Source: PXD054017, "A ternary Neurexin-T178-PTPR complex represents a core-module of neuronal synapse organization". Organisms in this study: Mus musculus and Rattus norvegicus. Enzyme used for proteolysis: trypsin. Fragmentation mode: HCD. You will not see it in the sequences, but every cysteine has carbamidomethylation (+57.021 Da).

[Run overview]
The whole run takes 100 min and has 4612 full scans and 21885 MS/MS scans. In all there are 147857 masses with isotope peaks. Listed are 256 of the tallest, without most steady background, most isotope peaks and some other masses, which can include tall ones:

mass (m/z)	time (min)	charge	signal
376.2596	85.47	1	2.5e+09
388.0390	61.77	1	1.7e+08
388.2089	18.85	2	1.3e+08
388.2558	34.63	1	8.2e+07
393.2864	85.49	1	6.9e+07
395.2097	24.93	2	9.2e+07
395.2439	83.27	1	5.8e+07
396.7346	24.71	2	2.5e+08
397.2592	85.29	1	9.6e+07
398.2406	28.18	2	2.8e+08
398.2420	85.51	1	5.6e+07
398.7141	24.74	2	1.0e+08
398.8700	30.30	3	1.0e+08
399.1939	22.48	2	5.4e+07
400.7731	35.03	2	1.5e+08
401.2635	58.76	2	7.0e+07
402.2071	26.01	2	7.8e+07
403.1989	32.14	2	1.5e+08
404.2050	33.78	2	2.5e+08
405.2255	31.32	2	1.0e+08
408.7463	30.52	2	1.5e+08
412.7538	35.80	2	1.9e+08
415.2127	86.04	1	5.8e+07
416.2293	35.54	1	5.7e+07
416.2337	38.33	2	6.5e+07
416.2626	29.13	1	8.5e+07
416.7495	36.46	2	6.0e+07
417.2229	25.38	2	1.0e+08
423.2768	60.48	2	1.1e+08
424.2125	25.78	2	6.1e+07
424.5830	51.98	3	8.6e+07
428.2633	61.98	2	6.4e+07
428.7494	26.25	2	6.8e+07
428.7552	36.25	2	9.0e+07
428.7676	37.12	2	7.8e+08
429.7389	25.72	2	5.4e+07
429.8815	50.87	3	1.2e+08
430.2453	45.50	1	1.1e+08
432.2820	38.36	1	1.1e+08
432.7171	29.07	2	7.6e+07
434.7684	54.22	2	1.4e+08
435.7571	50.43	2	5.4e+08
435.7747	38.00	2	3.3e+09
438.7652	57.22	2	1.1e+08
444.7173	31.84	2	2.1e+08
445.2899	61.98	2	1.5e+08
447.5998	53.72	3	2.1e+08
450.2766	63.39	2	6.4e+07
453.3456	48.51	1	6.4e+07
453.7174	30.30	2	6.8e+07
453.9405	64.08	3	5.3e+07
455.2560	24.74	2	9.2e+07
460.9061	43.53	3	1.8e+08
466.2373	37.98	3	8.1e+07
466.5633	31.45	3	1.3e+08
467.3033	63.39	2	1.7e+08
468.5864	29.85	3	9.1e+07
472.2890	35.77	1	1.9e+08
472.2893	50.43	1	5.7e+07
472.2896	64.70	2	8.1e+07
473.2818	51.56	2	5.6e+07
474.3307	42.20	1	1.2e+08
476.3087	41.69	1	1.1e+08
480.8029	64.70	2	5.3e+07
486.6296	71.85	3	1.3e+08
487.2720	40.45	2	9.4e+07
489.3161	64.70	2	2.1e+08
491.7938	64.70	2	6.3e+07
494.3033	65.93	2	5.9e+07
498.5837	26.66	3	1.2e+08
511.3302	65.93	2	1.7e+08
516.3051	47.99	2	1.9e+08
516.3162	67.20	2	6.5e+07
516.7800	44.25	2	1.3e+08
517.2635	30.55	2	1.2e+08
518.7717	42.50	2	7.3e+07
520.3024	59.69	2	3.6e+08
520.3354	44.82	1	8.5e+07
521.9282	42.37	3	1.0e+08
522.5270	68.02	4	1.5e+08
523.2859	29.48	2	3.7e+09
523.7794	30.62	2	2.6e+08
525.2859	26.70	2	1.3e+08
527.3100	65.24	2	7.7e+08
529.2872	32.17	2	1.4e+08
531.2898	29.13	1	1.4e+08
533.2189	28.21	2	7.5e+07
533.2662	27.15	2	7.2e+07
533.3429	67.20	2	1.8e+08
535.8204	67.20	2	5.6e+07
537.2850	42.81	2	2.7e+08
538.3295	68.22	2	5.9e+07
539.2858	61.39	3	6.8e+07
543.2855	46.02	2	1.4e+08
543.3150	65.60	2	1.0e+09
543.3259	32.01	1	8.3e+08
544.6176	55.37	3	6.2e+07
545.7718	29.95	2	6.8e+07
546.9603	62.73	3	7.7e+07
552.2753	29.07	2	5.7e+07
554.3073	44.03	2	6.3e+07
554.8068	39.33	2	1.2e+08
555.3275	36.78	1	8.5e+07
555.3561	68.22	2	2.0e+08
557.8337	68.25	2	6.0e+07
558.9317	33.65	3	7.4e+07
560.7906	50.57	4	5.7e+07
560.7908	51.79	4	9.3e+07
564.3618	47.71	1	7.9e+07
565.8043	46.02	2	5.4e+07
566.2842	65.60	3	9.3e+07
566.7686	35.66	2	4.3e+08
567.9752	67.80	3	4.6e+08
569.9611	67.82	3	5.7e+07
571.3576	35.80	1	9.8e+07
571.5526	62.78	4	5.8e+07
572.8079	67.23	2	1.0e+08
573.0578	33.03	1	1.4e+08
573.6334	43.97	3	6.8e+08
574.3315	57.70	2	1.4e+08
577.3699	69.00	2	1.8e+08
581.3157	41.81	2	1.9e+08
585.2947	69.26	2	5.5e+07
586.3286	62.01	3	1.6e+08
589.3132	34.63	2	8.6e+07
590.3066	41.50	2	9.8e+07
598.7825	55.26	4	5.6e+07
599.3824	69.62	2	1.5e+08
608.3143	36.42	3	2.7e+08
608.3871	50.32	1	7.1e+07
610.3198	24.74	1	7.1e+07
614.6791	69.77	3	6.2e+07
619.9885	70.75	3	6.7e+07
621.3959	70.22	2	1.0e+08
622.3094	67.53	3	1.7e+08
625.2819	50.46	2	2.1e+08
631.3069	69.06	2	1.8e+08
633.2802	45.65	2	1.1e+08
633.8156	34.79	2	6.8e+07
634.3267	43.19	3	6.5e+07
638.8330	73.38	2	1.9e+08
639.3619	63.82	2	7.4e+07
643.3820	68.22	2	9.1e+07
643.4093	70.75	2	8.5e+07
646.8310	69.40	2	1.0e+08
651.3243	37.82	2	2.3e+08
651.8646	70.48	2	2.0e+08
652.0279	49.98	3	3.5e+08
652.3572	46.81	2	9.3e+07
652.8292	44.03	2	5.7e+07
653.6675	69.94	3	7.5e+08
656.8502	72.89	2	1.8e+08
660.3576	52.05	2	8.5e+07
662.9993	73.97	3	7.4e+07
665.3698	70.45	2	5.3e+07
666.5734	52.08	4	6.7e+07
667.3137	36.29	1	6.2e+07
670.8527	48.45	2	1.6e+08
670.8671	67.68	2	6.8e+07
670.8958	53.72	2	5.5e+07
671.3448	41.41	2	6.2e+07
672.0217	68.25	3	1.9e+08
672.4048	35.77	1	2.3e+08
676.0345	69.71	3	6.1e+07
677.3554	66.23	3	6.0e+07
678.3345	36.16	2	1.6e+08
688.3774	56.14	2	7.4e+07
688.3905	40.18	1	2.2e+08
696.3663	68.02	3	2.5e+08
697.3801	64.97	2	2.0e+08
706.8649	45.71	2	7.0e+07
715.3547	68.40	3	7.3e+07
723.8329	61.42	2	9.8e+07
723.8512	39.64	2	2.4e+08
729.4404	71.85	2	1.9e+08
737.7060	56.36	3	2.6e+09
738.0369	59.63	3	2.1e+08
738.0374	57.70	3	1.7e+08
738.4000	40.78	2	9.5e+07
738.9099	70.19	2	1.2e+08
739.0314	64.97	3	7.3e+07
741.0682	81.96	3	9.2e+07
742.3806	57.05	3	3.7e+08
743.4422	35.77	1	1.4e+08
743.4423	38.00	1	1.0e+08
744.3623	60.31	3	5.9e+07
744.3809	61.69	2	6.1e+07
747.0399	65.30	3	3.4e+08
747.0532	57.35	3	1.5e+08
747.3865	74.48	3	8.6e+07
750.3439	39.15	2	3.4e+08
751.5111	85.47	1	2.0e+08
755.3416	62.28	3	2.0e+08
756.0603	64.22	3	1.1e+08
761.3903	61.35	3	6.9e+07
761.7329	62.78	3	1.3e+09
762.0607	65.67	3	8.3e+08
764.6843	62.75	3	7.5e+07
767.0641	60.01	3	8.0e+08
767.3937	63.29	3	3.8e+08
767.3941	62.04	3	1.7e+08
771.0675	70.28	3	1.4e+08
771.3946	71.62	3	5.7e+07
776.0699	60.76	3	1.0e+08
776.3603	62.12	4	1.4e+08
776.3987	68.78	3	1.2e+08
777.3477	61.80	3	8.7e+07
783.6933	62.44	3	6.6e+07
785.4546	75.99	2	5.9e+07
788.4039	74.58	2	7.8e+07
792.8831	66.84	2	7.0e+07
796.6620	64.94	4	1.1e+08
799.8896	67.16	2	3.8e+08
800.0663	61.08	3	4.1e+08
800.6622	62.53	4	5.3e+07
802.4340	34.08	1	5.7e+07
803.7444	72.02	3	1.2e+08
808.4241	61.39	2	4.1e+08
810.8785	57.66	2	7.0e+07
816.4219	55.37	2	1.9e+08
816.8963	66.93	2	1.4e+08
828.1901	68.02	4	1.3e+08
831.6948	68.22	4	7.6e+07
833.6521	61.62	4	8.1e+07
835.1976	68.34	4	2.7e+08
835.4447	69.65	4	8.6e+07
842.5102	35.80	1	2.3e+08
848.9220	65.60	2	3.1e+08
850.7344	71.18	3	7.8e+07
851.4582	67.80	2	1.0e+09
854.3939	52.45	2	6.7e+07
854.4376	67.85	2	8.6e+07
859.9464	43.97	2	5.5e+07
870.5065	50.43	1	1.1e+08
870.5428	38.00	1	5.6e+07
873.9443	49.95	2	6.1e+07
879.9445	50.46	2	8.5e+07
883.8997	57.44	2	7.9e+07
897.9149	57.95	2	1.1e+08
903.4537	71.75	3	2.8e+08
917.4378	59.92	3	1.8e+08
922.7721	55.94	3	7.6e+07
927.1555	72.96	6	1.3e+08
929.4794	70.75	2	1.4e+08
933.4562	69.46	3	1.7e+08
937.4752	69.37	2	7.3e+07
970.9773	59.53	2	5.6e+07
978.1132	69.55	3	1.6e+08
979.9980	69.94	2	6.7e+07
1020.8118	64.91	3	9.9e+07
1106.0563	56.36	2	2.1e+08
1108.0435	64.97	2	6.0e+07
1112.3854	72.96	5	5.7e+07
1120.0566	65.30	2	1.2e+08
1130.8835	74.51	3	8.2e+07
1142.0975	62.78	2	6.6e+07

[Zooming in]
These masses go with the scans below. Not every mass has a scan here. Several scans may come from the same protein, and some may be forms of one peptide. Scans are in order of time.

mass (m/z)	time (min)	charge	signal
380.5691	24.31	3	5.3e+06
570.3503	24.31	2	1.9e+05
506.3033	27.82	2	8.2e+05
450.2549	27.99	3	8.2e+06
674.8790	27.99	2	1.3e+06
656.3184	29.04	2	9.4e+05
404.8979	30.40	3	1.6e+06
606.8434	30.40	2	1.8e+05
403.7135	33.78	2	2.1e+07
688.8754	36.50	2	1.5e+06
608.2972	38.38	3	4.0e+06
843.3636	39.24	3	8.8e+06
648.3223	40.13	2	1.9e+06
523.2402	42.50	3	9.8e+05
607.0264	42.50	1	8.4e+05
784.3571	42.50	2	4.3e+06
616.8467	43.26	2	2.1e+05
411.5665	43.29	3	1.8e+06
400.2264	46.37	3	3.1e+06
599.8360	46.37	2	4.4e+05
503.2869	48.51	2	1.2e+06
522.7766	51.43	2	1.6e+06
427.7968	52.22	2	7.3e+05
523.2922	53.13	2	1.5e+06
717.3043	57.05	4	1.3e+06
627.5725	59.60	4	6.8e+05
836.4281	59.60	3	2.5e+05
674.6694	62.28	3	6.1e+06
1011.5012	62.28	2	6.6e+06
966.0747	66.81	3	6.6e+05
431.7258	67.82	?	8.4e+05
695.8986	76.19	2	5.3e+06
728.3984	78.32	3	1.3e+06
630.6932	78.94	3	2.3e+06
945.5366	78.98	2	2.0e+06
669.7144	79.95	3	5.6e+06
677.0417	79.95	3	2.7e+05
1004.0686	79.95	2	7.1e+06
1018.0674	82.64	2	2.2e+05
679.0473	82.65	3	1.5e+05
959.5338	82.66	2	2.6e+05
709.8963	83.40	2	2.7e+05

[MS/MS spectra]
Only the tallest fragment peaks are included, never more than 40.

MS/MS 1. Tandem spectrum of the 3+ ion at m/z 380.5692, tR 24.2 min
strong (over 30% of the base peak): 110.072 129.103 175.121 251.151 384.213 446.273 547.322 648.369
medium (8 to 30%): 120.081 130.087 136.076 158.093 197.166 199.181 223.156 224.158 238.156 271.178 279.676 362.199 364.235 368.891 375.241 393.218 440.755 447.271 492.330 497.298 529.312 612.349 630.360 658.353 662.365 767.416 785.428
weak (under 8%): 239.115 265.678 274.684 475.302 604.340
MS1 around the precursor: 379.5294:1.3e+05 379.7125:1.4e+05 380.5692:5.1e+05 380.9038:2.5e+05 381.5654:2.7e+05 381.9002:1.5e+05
Matched peaks:
immonium H 110.072
y1-NH3 158.093
y1 175.121
int LH-CO 223.156
b4-NH3++ 238.156
int HT 239.115
int LH 251.151
y2-NH3 271.178
int LLH 364.235
y7-H2O++ 384.213
y7++ 393.218
y8-H2O++ 440.755
y4 446.273
b4-NH3 475.302
b4 492.330
y9-H2O++ 497.298
y5-H2O 529.312
y5 547.322
y6-H2O 630.360
y6 648.369
y7-H2O 767.416
y7 785.428
Putative IDs:
* KLLHTTASLR, confident

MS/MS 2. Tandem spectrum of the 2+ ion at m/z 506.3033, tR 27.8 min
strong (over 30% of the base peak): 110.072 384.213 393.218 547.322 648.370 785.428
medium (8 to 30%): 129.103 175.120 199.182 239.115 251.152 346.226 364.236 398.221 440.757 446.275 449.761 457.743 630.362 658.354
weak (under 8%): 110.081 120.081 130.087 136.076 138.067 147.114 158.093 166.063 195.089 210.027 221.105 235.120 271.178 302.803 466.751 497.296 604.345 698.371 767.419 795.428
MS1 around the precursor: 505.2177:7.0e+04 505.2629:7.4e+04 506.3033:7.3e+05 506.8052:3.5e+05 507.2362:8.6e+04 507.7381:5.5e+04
Against scan 1, this peptide measures about 128.09 Da lighter. Shared peaks include that scan's y1, y4, y5, y6, y7 and y7++. Moved by the same mass: scan 1's b4 to 364.236 (b3 here).
Matched peaks:
immonium H 110.072
y1-NH3 158.093
y1 175.120
a2 199.182
int HT-H2O 221.105
int HT 239.115
int LH 251.152
y2-NH3 271.178
b3-H2O 346.226
b3 364.236
y7-H2O++ 384.213
y7++ 393.218
y8-H2O++ 440.757
y4 446.275
y8++ 449.761
precursor-H2O++ 497.296
y5 547.322
y6-H2O 630.362
y6 648.370
y7-H2O 767.419
y7 785.428
Putative IDs:
* LLHTTASLR, confident

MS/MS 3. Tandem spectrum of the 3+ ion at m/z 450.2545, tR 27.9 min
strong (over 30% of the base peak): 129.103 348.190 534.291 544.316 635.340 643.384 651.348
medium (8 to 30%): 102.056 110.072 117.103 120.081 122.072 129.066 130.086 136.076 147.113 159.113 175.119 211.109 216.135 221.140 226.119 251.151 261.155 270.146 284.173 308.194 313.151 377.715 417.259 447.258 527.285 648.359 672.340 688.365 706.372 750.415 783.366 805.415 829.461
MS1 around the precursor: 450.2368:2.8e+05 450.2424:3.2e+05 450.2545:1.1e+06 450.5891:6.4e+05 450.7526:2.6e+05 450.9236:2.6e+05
Matched peaks:
y1-H2O 129.103
y1-NH3 130.086
y1 147.113
b2 216.135
y2 261.155
y3 348.190
y4 447.258
b5-NH3 527.285
y5 534.291
b5 544.316
y6 635.340
b6 643.384
y7-H2O 688.365
y7 706.372
Putative IDs:
* SKLTNVATSVSNK, confident

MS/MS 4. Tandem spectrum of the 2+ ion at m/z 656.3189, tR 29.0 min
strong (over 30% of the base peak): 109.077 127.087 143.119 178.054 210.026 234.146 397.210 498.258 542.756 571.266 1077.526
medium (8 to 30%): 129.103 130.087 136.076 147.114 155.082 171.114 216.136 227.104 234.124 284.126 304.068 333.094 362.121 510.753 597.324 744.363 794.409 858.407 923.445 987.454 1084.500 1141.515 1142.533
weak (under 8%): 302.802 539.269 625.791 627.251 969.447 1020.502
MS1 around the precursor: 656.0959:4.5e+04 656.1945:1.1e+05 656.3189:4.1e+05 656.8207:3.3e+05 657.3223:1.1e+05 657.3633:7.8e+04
Matched peaks:
int GP-CO 127.087
y1-H2O 129.103
y1-NH3 130.087
immonium Y 136.076
a2 143.119
y1 147.114
int GP 155.082
b2 171.114
y2-H2O 216.136
int PE 227.104
y2 234.146
int GPE 284.126
y3 397.210
y4 498.258
y9-CH4SO++ 510.753
y10-CH4SO++ 539.269
y9++ 542.756
y10++ 571.266
y5 597.324
y6 744.363
y7-CH4SO 794.409
y7 858.407
y8-CH4SO 923.445
y8-H2O 969.447
y8 987.454
y9-CH4SO 1020.502
y10-CH4SO 1077.526
y9 1084.500
y10 1141.515
Putative IDs:
* AVGPENM[Oxidation]VTYSK, confident

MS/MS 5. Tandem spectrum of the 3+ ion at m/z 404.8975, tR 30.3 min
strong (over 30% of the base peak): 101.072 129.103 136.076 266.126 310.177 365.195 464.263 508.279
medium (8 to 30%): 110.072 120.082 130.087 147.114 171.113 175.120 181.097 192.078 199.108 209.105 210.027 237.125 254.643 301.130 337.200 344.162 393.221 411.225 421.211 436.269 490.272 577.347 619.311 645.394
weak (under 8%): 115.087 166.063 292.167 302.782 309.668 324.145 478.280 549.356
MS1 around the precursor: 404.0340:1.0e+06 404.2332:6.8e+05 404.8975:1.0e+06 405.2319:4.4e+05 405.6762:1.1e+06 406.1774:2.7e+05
Matched peaks:
immonium Q 101.072
immonium H 110.072
y1-H2O 129.103
y1-NH3 130.087
immonium Y 136.076
y1 147.114
int PT-CO 171.113
int PT-H2O 181.097
int PT 199.108
b2 209.105
y4++ 254.643
b3 266.126
y2-H2O 292.167
y5-H2O++ 309.668
y2 310.177
a4 337.200
b4 365.195
b8-NH3++ 393.221
y3 411.225
a5 436.269
b5 464.263
y4-H2O 490.272
y4 508.279
a6 549.356
b6 577.347
y5-NH3 619.311
Putative IDs:
* AHGVVIQPTYK, confident

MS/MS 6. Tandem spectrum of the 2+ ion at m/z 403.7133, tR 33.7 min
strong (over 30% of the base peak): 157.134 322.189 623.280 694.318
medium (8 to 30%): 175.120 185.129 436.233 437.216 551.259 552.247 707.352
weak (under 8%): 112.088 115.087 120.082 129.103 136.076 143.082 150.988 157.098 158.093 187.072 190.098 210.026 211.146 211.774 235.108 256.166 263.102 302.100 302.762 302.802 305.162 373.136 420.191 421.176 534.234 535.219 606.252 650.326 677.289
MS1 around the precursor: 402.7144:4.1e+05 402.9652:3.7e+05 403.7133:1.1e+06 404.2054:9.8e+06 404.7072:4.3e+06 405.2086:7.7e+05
Matched peaks:
immonium R-NH3 112.088
int AA-CO 115.087
immonium F 120.082
int AA 143.082
a2 157.134
y1-NH3 158.093
y1 175.120
b2 185.129
int DF-CO 235.108
b3 256.166
int DF 263.102
y2-NH3 305.162
y2 322.189
y3-NH3 420.191
y3 437.216
y4-NH3 534.234
y4 551.259
Putative IDs:
* LAANDFR, probable

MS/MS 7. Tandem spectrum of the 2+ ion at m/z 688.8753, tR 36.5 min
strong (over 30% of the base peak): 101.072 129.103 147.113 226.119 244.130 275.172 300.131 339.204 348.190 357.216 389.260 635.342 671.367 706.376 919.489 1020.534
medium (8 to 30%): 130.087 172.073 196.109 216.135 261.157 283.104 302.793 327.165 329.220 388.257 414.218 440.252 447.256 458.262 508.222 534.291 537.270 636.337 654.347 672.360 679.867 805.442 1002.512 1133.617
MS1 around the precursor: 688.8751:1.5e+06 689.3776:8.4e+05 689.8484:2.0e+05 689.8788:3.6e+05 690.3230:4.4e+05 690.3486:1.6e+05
Relative to scan 3, the neutral mass is about 27.99 Da heavier. Recurring here: scan 3's y1, y2, y3, y4, y5, y6 and y7. Shifted by that mass: scan 3's b2 to 244.130, b6 to 671.367.
Matched peaks:
y1-H2O 129.103
y1-NH3 130.087
y1 147.113
a2 216.135
b2-H2O 226.119
b2 244.130
y2 261.157
a3 329.220
b3-H2O 339.204
y3 348.190
b3 357.216
b4-H2O 440.252
y4 447.256
b4 458.262
y5 534.291
y6 635.342
b6-NH3 654.347
b6 671.367
precursor-H2O++ 679.867
y7 706.376
y8 805.442
y9 919.489
y10 1020.534
y11 1133.617
Putative IDs:
* [Formyl]-SKLTNVATSVSNK, probable

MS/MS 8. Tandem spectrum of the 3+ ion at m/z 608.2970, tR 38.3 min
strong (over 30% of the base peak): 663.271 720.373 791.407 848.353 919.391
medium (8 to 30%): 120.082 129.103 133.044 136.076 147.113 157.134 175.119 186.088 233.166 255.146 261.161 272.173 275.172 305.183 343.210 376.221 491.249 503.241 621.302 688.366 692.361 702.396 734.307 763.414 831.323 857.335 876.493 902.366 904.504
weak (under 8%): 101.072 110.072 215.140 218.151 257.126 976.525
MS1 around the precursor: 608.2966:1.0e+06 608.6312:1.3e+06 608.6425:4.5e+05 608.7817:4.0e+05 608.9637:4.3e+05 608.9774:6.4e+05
Matched peaks:
immonium C(cam) 133.044
immonium Y 136.076
y1 175.119
int AN 186.088
y2-NH3 255.146
int ANA 257.126
y2 272.173
y3 343.210
y4 503.241
b5 621.302
y5 663.271
b6 720.373
y6 734.307
a7 763.414
b7 791.407
y7-NH3 831.323
y7 848.353
y8-NH3 902.366
y8 919.391
Putative IDs:
* VRDSYVAIANACCAPR, confident

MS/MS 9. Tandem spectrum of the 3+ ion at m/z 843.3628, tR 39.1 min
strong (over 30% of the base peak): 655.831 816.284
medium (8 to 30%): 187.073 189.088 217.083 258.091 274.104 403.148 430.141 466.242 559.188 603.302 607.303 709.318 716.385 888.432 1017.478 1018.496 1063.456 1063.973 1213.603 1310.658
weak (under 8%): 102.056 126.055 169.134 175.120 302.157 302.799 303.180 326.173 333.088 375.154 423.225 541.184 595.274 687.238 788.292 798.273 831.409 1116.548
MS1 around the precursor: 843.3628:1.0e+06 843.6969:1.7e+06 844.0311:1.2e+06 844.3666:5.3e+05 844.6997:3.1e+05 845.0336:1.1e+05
Matched peaks:
immonium E 102.056
y1 175.120
int EG 187.073
a2 189.088
b2 217.083
int PC 258.091
b3 274.104
y4++ 302.157
y2 303.180
int PVE 326.173
int CGD 333.088
a4 375.154
b4 403.148
int EPPV 423.225
int PCGD 430.141
y3 466.242
int PCGDE 559.188
int PPVEGD 595.274
y4 603.302
y10++ 607.303
y11++ 655.831
y5 716.385
y6 831.409
y7 888.432
y8 1017.478
y9 1116.548
y10 1213.603
y11 1310.658
Putative IDs:
* SEGEPCGDEGAEPPVEGDIHYQR, confident

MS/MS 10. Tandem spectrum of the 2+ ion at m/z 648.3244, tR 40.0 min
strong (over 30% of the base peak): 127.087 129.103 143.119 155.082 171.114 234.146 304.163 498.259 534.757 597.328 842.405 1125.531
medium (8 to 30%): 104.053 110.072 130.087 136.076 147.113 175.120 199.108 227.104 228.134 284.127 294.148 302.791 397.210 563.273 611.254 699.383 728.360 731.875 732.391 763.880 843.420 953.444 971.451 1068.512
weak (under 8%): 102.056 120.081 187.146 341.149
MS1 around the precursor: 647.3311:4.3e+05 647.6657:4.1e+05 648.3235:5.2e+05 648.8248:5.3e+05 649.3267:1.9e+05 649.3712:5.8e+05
Against scan 4, this peptide measures about 15.99 Da lighter. The peaks in common include that scan's b2, y1, y2, y3, y4 and y5. Moved by the same mass, divided by the ion's charge: scan 4's y6 to 728.360, y7 to 842.405, y8 to 971.451, y9 to 1068.512, y9++ to 534.757.
Matched peaks:
immonium E 102.056
immonium M 104.053
int GP-CO 127.087
y1-H2O 129.103
y1-NH3 130.087
immonium Y 136.076
a2 143.119
y1 147.113
int GP 155.082
b2 171.114
int PE-CO 199.108
int PE 227.104
b3 228.134
y2 234.146
int GPE 284.127
int PEN 341.149
y3 397.210
y4 498.259
y9++ 534.757
y10++ 563.273
y5 597.328
y6 728.360
y7 842.405
y8-H2O 953.444
y8 971.451
y9 1068.512
y10 1125.531
Putative IDs:
* AVGPENMVTYSK, confident

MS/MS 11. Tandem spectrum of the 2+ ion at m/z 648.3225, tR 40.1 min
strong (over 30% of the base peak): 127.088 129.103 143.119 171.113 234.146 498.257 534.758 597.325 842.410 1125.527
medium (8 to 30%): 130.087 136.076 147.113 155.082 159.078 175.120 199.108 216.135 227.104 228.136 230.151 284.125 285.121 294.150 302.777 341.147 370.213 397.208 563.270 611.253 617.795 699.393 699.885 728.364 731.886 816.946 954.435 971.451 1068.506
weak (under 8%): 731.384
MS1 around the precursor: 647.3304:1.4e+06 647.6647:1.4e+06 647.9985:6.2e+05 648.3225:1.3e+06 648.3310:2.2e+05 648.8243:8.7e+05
Same precursor as scan 10 and at about the same time. The peaks in common include that scan's y5, y6, y7, y8, y9, y9++, y10 and y10++.
Matched peaks:
int GP-CO 127.088
y1-H2O 129.103
y1-NH3 130.087
immonium Y 136.076
a2 143.119
y1 147.113
int GP 155.082
b2 171.113
int PE-CO 199.108
y2-H2O 216.135
int PE 227.104
b3 228.136
y2 234.146
int GPE 284.125
int PEN 341.147
y3 397.208
y4 498.257
y9++ 534.758
y10++ 563.270
y5 597.325
y6 728.364
y7 842.410
y8-NH3 954.435
y8 971.451
y9 1068.506
y10 1125.527
Putative IDs:
* AVGPENMVTYSK, confident

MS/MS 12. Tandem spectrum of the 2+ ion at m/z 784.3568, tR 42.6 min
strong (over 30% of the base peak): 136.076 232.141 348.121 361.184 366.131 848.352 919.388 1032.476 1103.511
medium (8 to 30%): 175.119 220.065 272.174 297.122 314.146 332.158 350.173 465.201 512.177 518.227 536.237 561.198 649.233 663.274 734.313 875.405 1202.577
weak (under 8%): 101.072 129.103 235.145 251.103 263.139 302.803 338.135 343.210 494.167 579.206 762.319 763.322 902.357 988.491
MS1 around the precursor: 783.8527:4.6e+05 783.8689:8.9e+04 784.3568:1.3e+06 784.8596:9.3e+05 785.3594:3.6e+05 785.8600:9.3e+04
Relative to scan 8, this peptide measures about 255.17 Da lighter. Shared peaks include scan 8's y1, y2, y3, y5, y6, y7 and y8. Moved by the same mass: that scan's b5 to 366.131 (b3 here), b6 to 465.201 (b4 here), b7 to 536.237 (b5 here).
Matched peaks:
immonium Y 136.076
y1 175.119
int YV-CO 235.145
int SY 251.103
int YV 263.139
y2 272.174
a3 338.135
y3 343.210
b3-H2O 348.121
int SYV 350.173
b3 366.131
b4 465.201
b5-H2O 518.227
b5 536.237
y5 663.274
y6 734.313
y7 848.352
y8-NH3 902.357
y8 919.388
y9 1032.476
y10 1103.511
y11 1202.577
Putative IDs:
* DSYVAIANACCAPR, confident

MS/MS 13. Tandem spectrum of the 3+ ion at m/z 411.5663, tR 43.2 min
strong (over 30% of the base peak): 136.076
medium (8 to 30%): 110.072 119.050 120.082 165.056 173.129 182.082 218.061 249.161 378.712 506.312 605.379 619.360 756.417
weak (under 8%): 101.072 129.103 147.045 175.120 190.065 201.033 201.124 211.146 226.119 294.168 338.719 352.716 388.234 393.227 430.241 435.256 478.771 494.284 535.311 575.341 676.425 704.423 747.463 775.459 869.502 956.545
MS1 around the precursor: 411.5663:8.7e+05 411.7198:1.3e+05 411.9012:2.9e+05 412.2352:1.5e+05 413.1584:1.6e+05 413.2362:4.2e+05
Matched peaks:
immonium H 110.072
immonium Y 136.076
int IS-CO 173.129
y1 182.082
int IS 201.124
int PL 211.146
a2 249.161
int HR 294.168
y6++ 378.712
y7++ 435.256
y8++ 478.771
int SIHR 494.284
y9++ 535.311
y5 619.360
y6 756.417
y7 869.502
Putative IDs:
* YISIHRPLAY, confident

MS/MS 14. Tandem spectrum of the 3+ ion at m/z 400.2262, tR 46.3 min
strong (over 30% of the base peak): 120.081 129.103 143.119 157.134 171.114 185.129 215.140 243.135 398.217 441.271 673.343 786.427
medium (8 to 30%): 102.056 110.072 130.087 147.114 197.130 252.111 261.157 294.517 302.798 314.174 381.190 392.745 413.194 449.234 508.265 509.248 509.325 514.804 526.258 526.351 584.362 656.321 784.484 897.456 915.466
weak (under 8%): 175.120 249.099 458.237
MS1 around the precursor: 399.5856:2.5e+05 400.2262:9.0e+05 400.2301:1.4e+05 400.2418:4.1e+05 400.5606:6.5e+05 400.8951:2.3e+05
Matched peaks:
immonium E 102.056
immonium H 110.072
immonium F 120.081
y1-H2O 129.103
y1-NH3 130.087
a2 143.119
y1 147.114
int AL-CO 157.134
b2 171.114
int AL 185.129
int LE-CO 215.140
int LE 243.135
int HN 252.111
y2 261.157
int ALE 314.174
y3-NH3 381.190
y3 398.217
int FQH 413.194
y7-H2O++ 449.234
y7++ 458.237
y4-H2O 508.265
y4-NH3 509.248
y5-NH3 656.321
y5 673.343
y6 786.427
y7-H2O 897.456
y7 915.466
Putative IDs:
* VALEIFQHNK, confident

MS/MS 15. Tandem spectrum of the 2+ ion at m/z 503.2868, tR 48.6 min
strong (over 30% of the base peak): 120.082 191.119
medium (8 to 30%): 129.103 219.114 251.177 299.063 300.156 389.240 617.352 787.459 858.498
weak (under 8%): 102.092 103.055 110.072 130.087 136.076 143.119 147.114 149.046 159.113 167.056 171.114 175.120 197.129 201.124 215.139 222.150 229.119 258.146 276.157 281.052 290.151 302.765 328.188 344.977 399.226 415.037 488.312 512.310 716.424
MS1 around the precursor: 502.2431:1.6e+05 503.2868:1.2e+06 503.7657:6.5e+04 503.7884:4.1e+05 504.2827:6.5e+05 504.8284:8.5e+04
Matched peaks:
immonium F 120.082
y1-H2O 129.103
y1-NH3 130.087
int AV-CO 143.119
y1 147.114
int AV 171.114
a2 191.119
int VE-CO 201.124
b2 219.114
int VE 229.119
y2-H2O 258.146
y2 276.157
b3 290.151
int AVE 300.156
int VEV 328.188
y3 389.240
int AVEV 399.226
y4 488.312
y5 617.352
y6 716.424
y7 787.459
y8 858.498
Putative IDs:
* FAAVEVLEK, confident

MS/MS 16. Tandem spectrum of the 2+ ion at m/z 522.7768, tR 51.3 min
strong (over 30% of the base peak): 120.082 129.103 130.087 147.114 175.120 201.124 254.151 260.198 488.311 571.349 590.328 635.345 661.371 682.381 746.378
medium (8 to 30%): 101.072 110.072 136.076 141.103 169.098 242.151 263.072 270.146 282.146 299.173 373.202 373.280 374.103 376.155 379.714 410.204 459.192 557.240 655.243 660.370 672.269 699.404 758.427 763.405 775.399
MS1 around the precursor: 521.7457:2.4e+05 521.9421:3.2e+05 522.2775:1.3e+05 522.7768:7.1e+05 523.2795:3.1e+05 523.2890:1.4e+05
Matched peaks:
immonium Q 101.072
y1-H2O 129.103
y1-NH3 130.087
y1 147.114
int LQ 242.151
a3 254.151
y2 260.198
int M[Oxidation]D 263.072
b3 282.146
int GLQ 299.173
y6-H2O++ 373.202
y3 373.280
int M[Oxidation]DI 376.155
b4 410.204
y4 488.311
b5 557.240
y5-CH4SO 571.349
y5 635.345
b6-NH3 655.243
b6 672.269
y6-CH4SO 699.404
y6-NH3 746.378
y6 763.405
Putative IDs:
* [Gln->pyro-Glu]-QGLQM[Oxidation]DILK, confident

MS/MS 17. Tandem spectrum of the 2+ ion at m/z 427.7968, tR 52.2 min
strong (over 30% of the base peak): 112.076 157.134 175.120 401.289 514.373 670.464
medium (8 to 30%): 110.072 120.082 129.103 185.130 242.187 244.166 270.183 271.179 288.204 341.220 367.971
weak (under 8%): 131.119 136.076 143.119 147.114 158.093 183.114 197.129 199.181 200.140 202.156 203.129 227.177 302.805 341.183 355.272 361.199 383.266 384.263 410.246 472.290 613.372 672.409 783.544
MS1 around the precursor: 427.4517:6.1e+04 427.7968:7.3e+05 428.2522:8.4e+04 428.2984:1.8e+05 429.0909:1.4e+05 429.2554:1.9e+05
Matched peaks:
a2 157.134
y1-NH3 158.093
y1 175.120
b2 185.130
int LI-CO 199.181
int LI 227.177
int LK[Formyl]-CO 242.187
int LK[Formyl] 270.183
y2-NH3 271.179
y2 288.204
b3 341.220
int LK[Formyl]L 383.266
y3-NH3 384.263
y3 401.289
y4 514.373
y5 670.464
y6 783.544
Putative IDs:
* ALK[Formyl]LIIR, probable

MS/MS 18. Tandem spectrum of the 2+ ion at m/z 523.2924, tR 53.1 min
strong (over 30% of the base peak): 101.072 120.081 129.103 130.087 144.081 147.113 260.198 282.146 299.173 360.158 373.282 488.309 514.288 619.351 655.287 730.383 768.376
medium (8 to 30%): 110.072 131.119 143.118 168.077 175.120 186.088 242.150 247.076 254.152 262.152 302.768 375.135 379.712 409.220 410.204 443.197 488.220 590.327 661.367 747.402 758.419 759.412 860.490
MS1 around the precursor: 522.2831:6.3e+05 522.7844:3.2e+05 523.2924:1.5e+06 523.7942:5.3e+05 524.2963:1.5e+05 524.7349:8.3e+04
Relative to scan 16, this peptide measures about 1.03 Da heavier. Recurring here: scan 16's y1, y2, y3 and y4.
Matched peaks:
a1 101.072
y1-H2O 129.103
y1-NH3 130.087
y1 147.113
b2-H2O 168.077
b2 186.088
int LQ 242.150
int MD 247.076
y2 260.198
b3-NH3 282.146
b3 299.173
int MDI 360.158
y3 373.282
int QMD 375.135
b4-H2O 409.220
b4-NH3 410.204
int LQMD 488.220
y4 488.309
precursor-H2O++ 514.288
y5 619.351
b6-H2O 655.287
y6-NH3 730.383
y6 747.402
b7-H2O 768.376
y7 860.490
Putative IDs:
* QGLQMDILK, confident

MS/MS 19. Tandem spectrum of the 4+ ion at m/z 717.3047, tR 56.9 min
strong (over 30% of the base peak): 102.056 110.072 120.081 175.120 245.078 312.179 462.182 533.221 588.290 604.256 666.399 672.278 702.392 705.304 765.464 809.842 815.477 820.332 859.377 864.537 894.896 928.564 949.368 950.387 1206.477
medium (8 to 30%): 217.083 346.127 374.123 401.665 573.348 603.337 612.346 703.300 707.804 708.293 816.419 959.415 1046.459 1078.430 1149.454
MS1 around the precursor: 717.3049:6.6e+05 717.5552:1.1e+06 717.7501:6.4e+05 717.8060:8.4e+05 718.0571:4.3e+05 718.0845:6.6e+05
Matched peaks:
immonium E 102.056
immonium H 110.072
immonium F 120.081
y1 175.120
y2 312.179
b4-H2O 462.182
b5-H2O 533.221
y4 588.290
b6-H2O 604.256
y10++ 672.278
b7-H2O 705.304
y11++ 707.804
y13++ 809.842
b8 820.332
y14++ 859.377
y15++ 894.896
b9 949.368
y16++ 959.415
y8 1046.459
b10 1078.430
b11 1149.454
y9 1206.477
Putative IDs:
* M[Oxidation]GFQAATD[Dehydrated]EEAVGFAHCDDLDFEHR, unlikely
* M[Oxidation]GFQAATDE[Dehydrated]EAVGFAHCDDLDFEHR, unlikely
* M[Oxidation]GFQAAT[Dehydrated]DEEAVGFAHCDDLDFEHR, unlikely
Too few site-determining ions to place the modification firmly.

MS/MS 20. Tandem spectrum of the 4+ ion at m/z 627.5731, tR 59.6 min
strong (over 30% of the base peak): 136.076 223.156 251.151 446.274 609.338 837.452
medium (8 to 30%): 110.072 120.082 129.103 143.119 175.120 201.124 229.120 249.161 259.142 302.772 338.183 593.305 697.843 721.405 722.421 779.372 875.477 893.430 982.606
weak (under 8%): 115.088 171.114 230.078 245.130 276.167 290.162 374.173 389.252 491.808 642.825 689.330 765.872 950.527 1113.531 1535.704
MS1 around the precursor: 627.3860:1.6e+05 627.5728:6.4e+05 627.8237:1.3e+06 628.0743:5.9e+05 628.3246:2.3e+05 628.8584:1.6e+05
Matched peaks:
immonium H 110.072
immonium F 120.082
immonium Y 136.076
int GI-CO 143.119
int GI 171.114
y1 175.120
int IS 201.124
a2 223.156
int LD 229.120
int PF 245.130
b2 251.151
y2-NH3 259.142
y2 276.167
b3 338.183
int PFE 374.173
y3 389.252
y4 446.274
b6 593.305
y5 609.338
b13-NH3++ 689.330
b13++ 697.843
b7 721.405
y6 722.421
b14++ 779.372
y7 837.452
b16++ 893.430
y8 950.527
Putative IDs:
* HISPSAKPFEN[Deamidated]GQYLDIYGITR, probable
* HISPSAKPFENGQ[Deamidated]YLDIYGITR, unlikely
Too few site-determining ions to place the modification firmly.

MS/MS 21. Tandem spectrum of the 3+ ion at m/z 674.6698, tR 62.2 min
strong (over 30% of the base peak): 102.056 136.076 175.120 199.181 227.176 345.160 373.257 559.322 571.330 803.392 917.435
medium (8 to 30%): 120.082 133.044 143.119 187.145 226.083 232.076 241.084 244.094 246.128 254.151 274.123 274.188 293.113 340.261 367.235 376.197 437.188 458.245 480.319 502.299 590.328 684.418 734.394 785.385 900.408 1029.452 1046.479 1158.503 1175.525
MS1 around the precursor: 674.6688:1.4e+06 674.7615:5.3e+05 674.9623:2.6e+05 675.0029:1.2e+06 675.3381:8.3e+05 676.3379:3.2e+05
Matched peaks:
immonium E 102.056
immonium C(cam) 133.044
immonium Y 136.076
y1 175.120
a2 199.181
int EN-H2O 226.083
b2 227.176
int AC 232.076
int EN 244.094
int CL-CO 246.128
int CL 274.123
y2 274.188
int YE 293.113
b3 340.261
int IAC 345.160
y3 373.257
int CLY 437.188
int LIAC 458.245
y4 502.299
y5 559.322
b5 571.330
b6 684.418
y7-H2O 785.385
y7 803.392
y8-NH3 900.408
y8 917.435
y9-NH3 1029.452
y9 1046.479
y10-NH3 1158.503
y10 1175.525
Putative IDs:
* ILIACLYEENEDGEVVR, confident

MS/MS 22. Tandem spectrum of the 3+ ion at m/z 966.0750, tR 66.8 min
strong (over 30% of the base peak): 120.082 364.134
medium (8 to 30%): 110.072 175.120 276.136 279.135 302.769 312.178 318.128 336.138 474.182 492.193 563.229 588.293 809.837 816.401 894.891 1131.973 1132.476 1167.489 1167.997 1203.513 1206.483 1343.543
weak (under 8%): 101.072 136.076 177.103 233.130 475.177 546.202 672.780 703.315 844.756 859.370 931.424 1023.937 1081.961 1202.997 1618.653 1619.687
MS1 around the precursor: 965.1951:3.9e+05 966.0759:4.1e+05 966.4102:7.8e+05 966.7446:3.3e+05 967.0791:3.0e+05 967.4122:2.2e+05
Matched peaks:
immonium Q 101.072
immonium H 110.072
immonium F 120.082
y1 175.120
int FQ 276.136
y2 312.178
a3 336.138
b3 364.134
b4-H2O 474.182
b4 492.193
b5-NH3 546.202
b5 563.229
y4 588.293
y5 703.315
y13++ 809.837
y6 816.401
y14++ 859.370
y15++ 894.891
y7 931.424
y17++ 1023.937
y19++ 1131.973
y19++ iso1 1132.476
y20++ 1167.489
y20++ iso1 1167.997
y21++ 1202.997
y9 1206.483
y10 1343.543
y13 1618.653
Putative IDs:
* [Formyl]-MGFQAATDEEAVGFAHCDDLDFEHR, probable

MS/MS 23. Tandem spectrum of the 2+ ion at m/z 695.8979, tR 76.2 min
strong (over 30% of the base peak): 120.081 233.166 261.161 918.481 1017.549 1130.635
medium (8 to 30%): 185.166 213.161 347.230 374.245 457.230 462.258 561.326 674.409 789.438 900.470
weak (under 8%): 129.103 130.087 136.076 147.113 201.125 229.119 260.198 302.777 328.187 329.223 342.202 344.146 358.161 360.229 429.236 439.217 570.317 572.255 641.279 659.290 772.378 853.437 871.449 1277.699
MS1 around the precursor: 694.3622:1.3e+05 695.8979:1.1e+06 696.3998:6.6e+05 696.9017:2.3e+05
Matched peaks:
immonium F 120.081
y1-H2O 129.103
y1-NH3 130.087
y1 147.113
int LV-CO 185.166
int SL 201.125
int LV 213.161
int VE 229.119
a2 233.166
y2 260.198
b2 261.161
int DLV 328.187
y3-H2O 329.223
int LVE 342.202
int VED 344.146
y3 347.230
int EDL 358.161
int FLV 360.229
b3 374.245
int LVED 457.230
y4 462.258
y5 561.326
y6 674.409
y7 789.438
y8-H2O 900.470
y8 918.481
y9 1017.549
y10 1130.635
y11 1277.699
Putative IDs:
* LFLVEDLVDSLK, confident

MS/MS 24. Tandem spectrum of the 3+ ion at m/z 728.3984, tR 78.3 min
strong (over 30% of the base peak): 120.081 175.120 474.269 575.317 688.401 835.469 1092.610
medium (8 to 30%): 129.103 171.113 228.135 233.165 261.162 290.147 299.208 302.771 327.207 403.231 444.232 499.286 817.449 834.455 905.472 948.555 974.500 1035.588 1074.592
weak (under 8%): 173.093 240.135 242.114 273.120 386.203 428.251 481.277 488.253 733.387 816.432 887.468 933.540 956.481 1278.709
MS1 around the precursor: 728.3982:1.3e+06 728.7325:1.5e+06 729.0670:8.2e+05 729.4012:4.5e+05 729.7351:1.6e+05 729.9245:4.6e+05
Matched peaks:
immonium F 120.081
b2 171.113
int TA 173.093
y1 175.120
b3 228.135
int LF-CO 233.165
int LF 261.162
y2-NH3 273.120
y2 290.147
a4 299.208
b4 327.207
y3-NH3 386.203
y3 403.231
b5 428.251
y4 474.269
b6-H2O 481.277
b6 499.286
y5 575.317
y6 688.401
b8 733.387
b9-H2O 816.432
y7 835.469
b10-H2O 887.468
b10 905.472
y8 948.555
b11-H2O 974.500
y9 1035.588
y10-H2O 1074.592
y10 1092.610
y12 1278.709
Putative IDs:
* LGGVTASFTASVGSLFLTAIDR, confident

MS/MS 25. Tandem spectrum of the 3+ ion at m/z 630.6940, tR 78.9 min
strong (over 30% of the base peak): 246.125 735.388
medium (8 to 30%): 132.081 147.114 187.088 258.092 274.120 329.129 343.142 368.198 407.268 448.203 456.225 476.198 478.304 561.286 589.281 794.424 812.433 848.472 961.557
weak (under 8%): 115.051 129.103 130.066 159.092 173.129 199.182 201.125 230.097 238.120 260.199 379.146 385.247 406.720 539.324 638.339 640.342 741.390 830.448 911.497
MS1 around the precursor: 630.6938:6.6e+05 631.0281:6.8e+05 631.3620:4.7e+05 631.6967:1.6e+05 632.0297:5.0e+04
Matched peaks:
y1-H2O 129.103
y1 147.114
immonium W 159.092
int SI-CO 173.129
int SI 201.125
int PC-CO 230.097
a2 246.125
int PC 258.092
y2 260.199
b2 274.120
int PCA 329.129
b3-H2O 343.142
y6++ 368.198
int CAF 379.146
int SIIA 385.247
y3 407.268
b4-H2O 456.225
int PCAF 476.198
y4 478.304
int PCAFL 589.281
y5 638.339
b6-H2O 640.342
y6 735.388
b7-H2O 741.390
b8-H2O 812.433
b8 830.448
y7 848.472
b9-H2O 911.497
y8 961.557
Putative IDs:
* SWSIIATAVLLPCAFLK, confident

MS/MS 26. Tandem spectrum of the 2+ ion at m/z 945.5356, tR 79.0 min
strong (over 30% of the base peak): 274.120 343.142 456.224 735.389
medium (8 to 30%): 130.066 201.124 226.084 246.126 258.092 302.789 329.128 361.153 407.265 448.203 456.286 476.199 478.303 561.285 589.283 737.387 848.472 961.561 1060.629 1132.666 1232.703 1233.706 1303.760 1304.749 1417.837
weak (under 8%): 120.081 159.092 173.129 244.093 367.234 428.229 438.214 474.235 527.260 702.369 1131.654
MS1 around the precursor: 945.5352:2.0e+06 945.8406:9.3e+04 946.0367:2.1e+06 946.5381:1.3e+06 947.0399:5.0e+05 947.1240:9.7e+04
The same neutral mass as scan 25, at another charge and at about the same time. The peaks in common include that scan's b2, y3, y4, y6, y7 and y8.
Matched peaks:
immonium F 120.081
immonium W 159.092
int SI-CO 173.129
int SI 201.124
a2 246.126
int PC 258.092
b2 274.120
int PCA 329.128
b3-H2O 343.142
b3 361.153
y3 407.265
b4-H2O 456.224
b4 474.235
int PCAF 476.199
y4 478.303
int PCAFL 589.283
y6 735.389
y7 848.472
y8 961.561
y9 1060.629
y10 1131.654
y11 1232.703
y11 iso1 1233.706
y12 1303.760
Putative IDs:
* SWSIIATAVLLPCAFLK, confident

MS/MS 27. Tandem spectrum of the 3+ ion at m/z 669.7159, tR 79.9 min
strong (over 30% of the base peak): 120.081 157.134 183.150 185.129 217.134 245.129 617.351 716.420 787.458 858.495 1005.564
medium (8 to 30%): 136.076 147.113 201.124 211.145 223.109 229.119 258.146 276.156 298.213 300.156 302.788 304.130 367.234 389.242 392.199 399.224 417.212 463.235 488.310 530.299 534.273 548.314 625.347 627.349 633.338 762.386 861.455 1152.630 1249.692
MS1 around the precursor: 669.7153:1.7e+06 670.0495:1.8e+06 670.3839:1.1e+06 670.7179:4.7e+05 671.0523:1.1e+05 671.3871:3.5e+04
Against scan 15, the neutral mass is about 1001.57 Da heavier. Shared peaks include that scan's y1, y2, y3, y4, y5, y6, y7 and y8.
Matched peaks:
immonium F 120.081
immonium Y 136.076
y1 147.113
a2 157.134
int PL-CO 183.150
b2 185.129
int LS 201.124
int PL 211.145
int PF-CO 217.134
int VE 229.119
int PF 245.129
y2-H2O 258.146
y2 276.156
b3 298.213
int AVE 300.156
b4-H2O 367.234
y3 389.242
int PFF 392.199
int AVEV 399.224
int PFFA 463.235
y4 488.310
b5-H2O 530.299
int PFFAA 534.273
b5 548.314
y5 617.351
y11++ 625.347
b6-H2O 627.349
int PFFAAV 633.338
y6 716.420
y7 787.458
y8 858.495
y9 1005.564
y10 1152.630
y11 1249.692
Putative IDs:
* ALLSYPLPFFAAVEVLEK, confident

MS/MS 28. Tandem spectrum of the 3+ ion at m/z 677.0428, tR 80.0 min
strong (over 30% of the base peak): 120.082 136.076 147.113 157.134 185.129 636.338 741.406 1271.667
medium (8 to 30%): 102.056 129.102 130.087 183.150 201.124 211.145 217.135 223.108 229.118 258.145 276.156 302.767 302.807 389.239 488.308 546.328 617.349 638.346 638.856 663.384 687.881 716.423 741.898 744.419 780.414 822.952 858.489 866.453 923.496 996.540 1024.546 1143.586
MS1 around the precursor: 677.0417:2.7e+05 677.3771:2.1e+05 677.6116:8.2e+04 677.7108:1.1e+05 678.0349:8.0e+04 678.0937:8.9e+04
Matched peaks: nothing assigned
Putative IDs: none found

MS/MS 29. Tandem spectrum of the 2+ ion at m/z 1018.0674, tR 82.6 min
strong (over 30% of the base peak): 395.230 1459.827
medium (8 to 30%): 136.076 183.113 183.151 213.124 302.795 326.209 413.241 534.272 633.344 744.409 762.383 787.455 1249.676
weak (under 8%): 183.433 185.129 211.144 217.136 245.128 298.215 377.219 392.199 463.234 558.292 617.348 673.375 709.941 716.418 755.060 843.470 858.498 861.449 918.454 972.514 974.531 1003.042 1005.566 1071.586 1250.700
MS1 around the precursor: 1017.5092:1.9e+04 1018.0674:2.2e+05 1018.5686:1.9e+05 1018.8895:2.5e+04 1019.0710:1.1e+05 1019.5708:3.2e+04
Relative to scan 27, the neutral mass is about 27.99 Da heavier. Recurring here: that scan's y5, y6, y7, y8 and y9. Moved by the same mass: scan 27's b2 to 213.124, b3 to 326.209.
Matched peaks:
immonium Y 136.076
int PL-CO 183.151
a2 185.129
int PL 211.144
b2 213.124
int PF-CO 217.136
int PF 245.128
a3 298.215
b3 326.209
int PFF 392.199
b4-H2O 395.230
b4 413.241
int PFFA 463.234
int PFFAA 534.272
b5-H2O 558.292
y5 617.348
int PFFAAV 633.344
y12-NH3++ 673.375
y6 716.418
y7 787.455
y8 858.498
y9 1005.566
y13 1459.827
Putative IDs:
* [Formyl]-ALLSYPLPFFAAVEVLEK, probable

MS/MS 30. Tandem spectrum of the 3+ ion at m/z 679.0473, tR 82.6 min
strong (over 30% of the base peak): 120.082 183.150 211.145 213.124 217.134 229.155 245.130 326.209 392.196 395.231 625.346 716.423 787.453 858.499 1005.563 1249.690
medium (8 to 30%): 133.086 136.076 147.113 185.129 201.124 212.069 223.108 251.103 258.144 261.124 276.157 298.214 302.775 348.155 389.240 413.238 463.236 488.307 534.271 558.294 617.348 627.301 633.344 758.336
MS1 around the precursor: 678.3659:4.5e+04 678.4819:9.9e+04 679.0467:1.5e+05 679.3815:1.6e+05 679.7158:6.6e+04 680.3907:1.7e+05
The same neutral mass as scan 29, in a different charge state and at about the same time. Shared peaks include that scan's b2, b3, b4, y5, y6, y7, y8 and y9.
Matched peaks:
immonium F 120.082
immonium Y 136.076
y1 147.113
int PL-CO 183.150
a2 185.129
int LS 201.124
int PL 211.145
b2 213.124
int PF-CO 217.134
int SY-CO 223.108
int PF 245.130
int SY 251.103
y2-H2O 258.144
int YP 261.124
y2 276.157
a3 298.214
b3 326.209
int SYP 348.155
y3 389.240
int PFF 392.196
b4-H2O 395.231
b4 413.238
int PFFA 463.236
y4 488.307
int PFFAA 534.271
b5-H2O 558.294
y5 617.348
y11++ 625.346
int PFFAAV 633.344
y6 716.423
y7 787.453
y8 858.499
y9 1005.563
y11 1249.690
Putative IDs:
* [Formyl]-ALLSYPLPFFAAVEVLEK, probable

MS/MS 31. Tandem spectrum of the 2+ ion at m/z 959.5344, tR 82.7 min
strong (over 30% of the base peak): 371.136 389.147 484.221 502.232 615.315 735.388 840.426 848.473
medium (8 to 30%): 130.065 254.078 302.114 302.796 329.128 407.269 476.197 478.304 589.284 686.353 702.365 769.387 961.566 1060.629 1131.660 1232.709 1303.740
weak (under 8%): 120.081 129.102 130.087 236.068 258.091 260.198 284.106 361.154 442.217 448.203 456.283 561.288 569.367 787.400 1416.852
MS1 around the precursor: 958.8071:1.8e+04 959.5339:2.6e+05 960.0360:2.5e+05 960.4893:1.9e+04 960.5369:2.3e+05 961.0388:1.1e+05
Compared with scan 25, the neutral mass is about 27.99 Da heavier. Recurring here: that scan's y2, y3, y4, y6, y7 and y8. Shifted by that mass: that scan's b2 to 302.114.
Matched peaks:
immonium F 120.081
y1-H2O 129.102
y1-NH3 130.087
int PC 258.091
y2 260.198
b2-H2O 284.106
b2 302.114
int PCA 329.128
a3 361.154
b3-H2O 371.136
b3 389.147
y3 407.269
int LPCA 442.217
int PCAF 476.197
y4 478.304
b4-H2O 484.221
b4 502.232
int PCAFL 589.284
b5 615.315
b6 686.353
y6 735.388
b7-H2O 769.387
b7 787.400
b8-H2O 840.426
y7 848.473
y8 961.566
y9 1060.629
y10 1131.660
y11 1232.709
y12 1303.740
Putative IDs:
* [Formyl]-SWSIIATAVLLPCAFLK, probable

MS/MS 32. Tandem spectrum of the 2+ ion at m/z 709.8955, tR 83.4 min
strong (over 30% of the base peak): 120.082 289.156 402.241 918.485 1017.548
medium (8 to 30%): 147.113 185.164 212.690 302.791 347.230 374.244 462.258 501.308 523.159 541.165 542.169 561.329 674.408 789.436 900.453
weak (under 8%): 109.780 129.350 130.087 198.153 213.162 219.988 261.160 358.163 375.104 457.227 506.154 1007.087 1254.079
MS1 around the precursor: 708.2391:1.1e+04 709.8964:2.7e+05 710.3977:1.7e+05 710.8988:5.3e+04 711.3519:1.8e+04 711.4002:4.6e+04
Relative to scan 23, this peptide measures about 28.00 Da heavier. The peaks in common include scan 23's y1, y3, y4, y5, y6, y7, y8 and y9. Moved by the same mass: that scan's b2 to 289.156, b3 to 402.241.
Matched peaks:
immonium F 120.082
y1-NH3 130.087
y1 147.113
int LV-CO 185.164
int LV 213.162
a2 261.160
b2 289.156
y3 347.230
int EDL 358.163
a3 374.244
b3 402.241
y4 462.258
b4 501.308
y5 561.329
y6 674.408
y7 789.436
y8 918.485
y9 1017.548
Putative IDs:
* [Formyl]-LFLVEDLVDSLK, probable

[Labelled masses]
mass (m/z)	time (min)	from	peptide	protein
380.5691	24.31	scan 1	KLLHTTASLR	Cd200
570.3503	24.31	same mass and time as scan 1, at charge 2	KLLHTTASLR	Cd200
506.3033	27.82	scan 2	LLHTTASLR	Cd200
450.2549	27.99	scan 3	SKLTNVATSVSNK	Slc32a1
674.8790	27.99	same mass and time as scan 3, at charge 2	SKLTNVATSVSNK	Slc32a1
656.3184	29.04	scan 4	AVGPENM[Oxidation]VTYSK	Cd200
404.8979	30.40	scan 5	AHGVVIQPTYK	Cd200
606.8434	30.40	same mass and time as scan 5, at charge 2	AHGVVIQPTYK	Cd200
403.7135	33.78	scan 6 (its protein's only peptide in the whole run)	LAANDFR	Krt16 (or a close relative) (rests on one peptide)
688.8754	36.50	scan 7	[Formyl]-SKLTNVATSVSNK	Slc32a1
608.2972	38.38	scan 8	VRDSYVAIANACCAPR	Slc32a1
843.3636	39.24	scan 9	SEGEPCGDEGAEPPVEGDIHYQR	Slc32a1
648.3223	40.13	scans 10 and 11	AVGPENMVTYSK	Cd200
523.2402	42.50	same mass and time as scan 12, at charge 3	DSYVAIANACCAPR	Slc32a1
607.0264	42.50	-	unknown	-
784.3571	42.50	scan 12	DSYVAIANACCAPR	Slc32a1
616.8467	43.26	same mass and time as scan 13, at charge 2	YISIHRPLAY	Cnr1
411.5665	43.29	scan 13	YISIHRPLAY	Cnr1
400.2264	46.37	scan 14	VALEIFQHNK	Mrpl39
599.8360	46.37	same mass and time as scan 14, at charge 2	VALEIFQHNK	Mrpl39
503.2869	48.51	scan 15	FAAVEVLEK	Slc32a1
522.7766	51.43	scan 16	[Gln->pyro-Glu]-QGLQM[Oxidation]DILK	Slc32a1
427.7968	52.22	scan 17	ALK[Formyl]LIIR	Rtn3
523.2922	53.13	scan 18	QGLQMDILK	Slc32a1
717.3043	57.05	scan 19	M[Oxidation]GFQAATD[Dehydrated]EEAVGFAHCDDLDFEHR (only a guess)	Slc32a1, if the peptide is right
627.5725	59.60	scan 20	HISPSAKPFEN[Deamidated]GQYLDIYGITR (site uncertain)	Negr1
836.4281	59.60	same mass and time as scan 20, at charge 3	HISPSAKPFEN[Deamidated]GQYLDIYGITR (site uncertain)	Negr1
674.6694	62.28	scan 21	ILIACLYEENEDGEVVR	Slc32a1
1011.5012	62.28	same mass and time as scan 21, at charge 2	ILIACLYEENEDGEVVR	Slc32a1
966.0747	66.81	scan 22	[Formyl]-MGFQAATDEEAVGFAHCDDLDFEHR	Slc32a1
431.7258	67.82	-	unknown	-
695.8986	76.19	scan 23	LFLVEDLVDSLK	Rtn3
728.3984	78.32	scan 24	LGGVTASFTASVGSLFLTAIDR	Cnr1
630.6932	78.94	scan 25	SWSIIATAVLLPCAFLK	Slc32a1
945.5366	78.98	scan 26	SWSIIATAVLLPCAFLK	Slc32a1
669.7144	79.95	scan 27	ALLSYPLPFFAAVEVLEK	Slc32a1
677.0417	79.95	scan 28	unknown	-
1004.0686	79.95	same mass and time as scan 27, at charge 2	ALLSYPLPFFAAVEVLEK	Slc32a1
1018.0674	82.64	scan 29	[Formyl]-ALLSYPLPFFAAVEVLEK	Slc32a1
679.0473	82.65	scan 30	[Formyl]-ALLSYPLPFFAAVEVLEK	Slc32a1
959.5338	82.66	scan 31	[Formyl]-SWSIIATAVLLPCAFLK	Slc32a1
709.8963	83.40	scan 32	[Formyl]-LFLVEDLVDSLK	Rtn3

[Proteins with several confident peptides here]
- Scans 1, 2, 4, 5, 10 and 11: 4 peptides of OX-2 membrane glycoprotein (Cd200, P04218, Rattus norvegicus). These scans cover residues 41-50 and 69-91 of its 278 residues.
- Scans 3, 7, 8, 9, 12, 15, 16, 18, 21, 22, 25, 26, 27, 29, 30 and 31: 10 peptides of Vesicular inhibitory amino acid transporter (Slc32a1, O35458, Rattus norvegicus). These scans cover residues 7-19, 31-87, 165-197, 242-258 and 390-407 of its 525 residues. Scan 19 may belong here too.
- Scans 13 and 24: 2 peptides of Cannabinoid receptor 1 (Cnr1, P47746, Mus musculus). These scans cover residues 194-225 of its 473 residues.
- Scans 17, 23 and 32: 2 peptides of Reticulon-3 (Rtn3, Q9ES97, Mus musculus). These scans cover residues 873-891 of its 964 residues.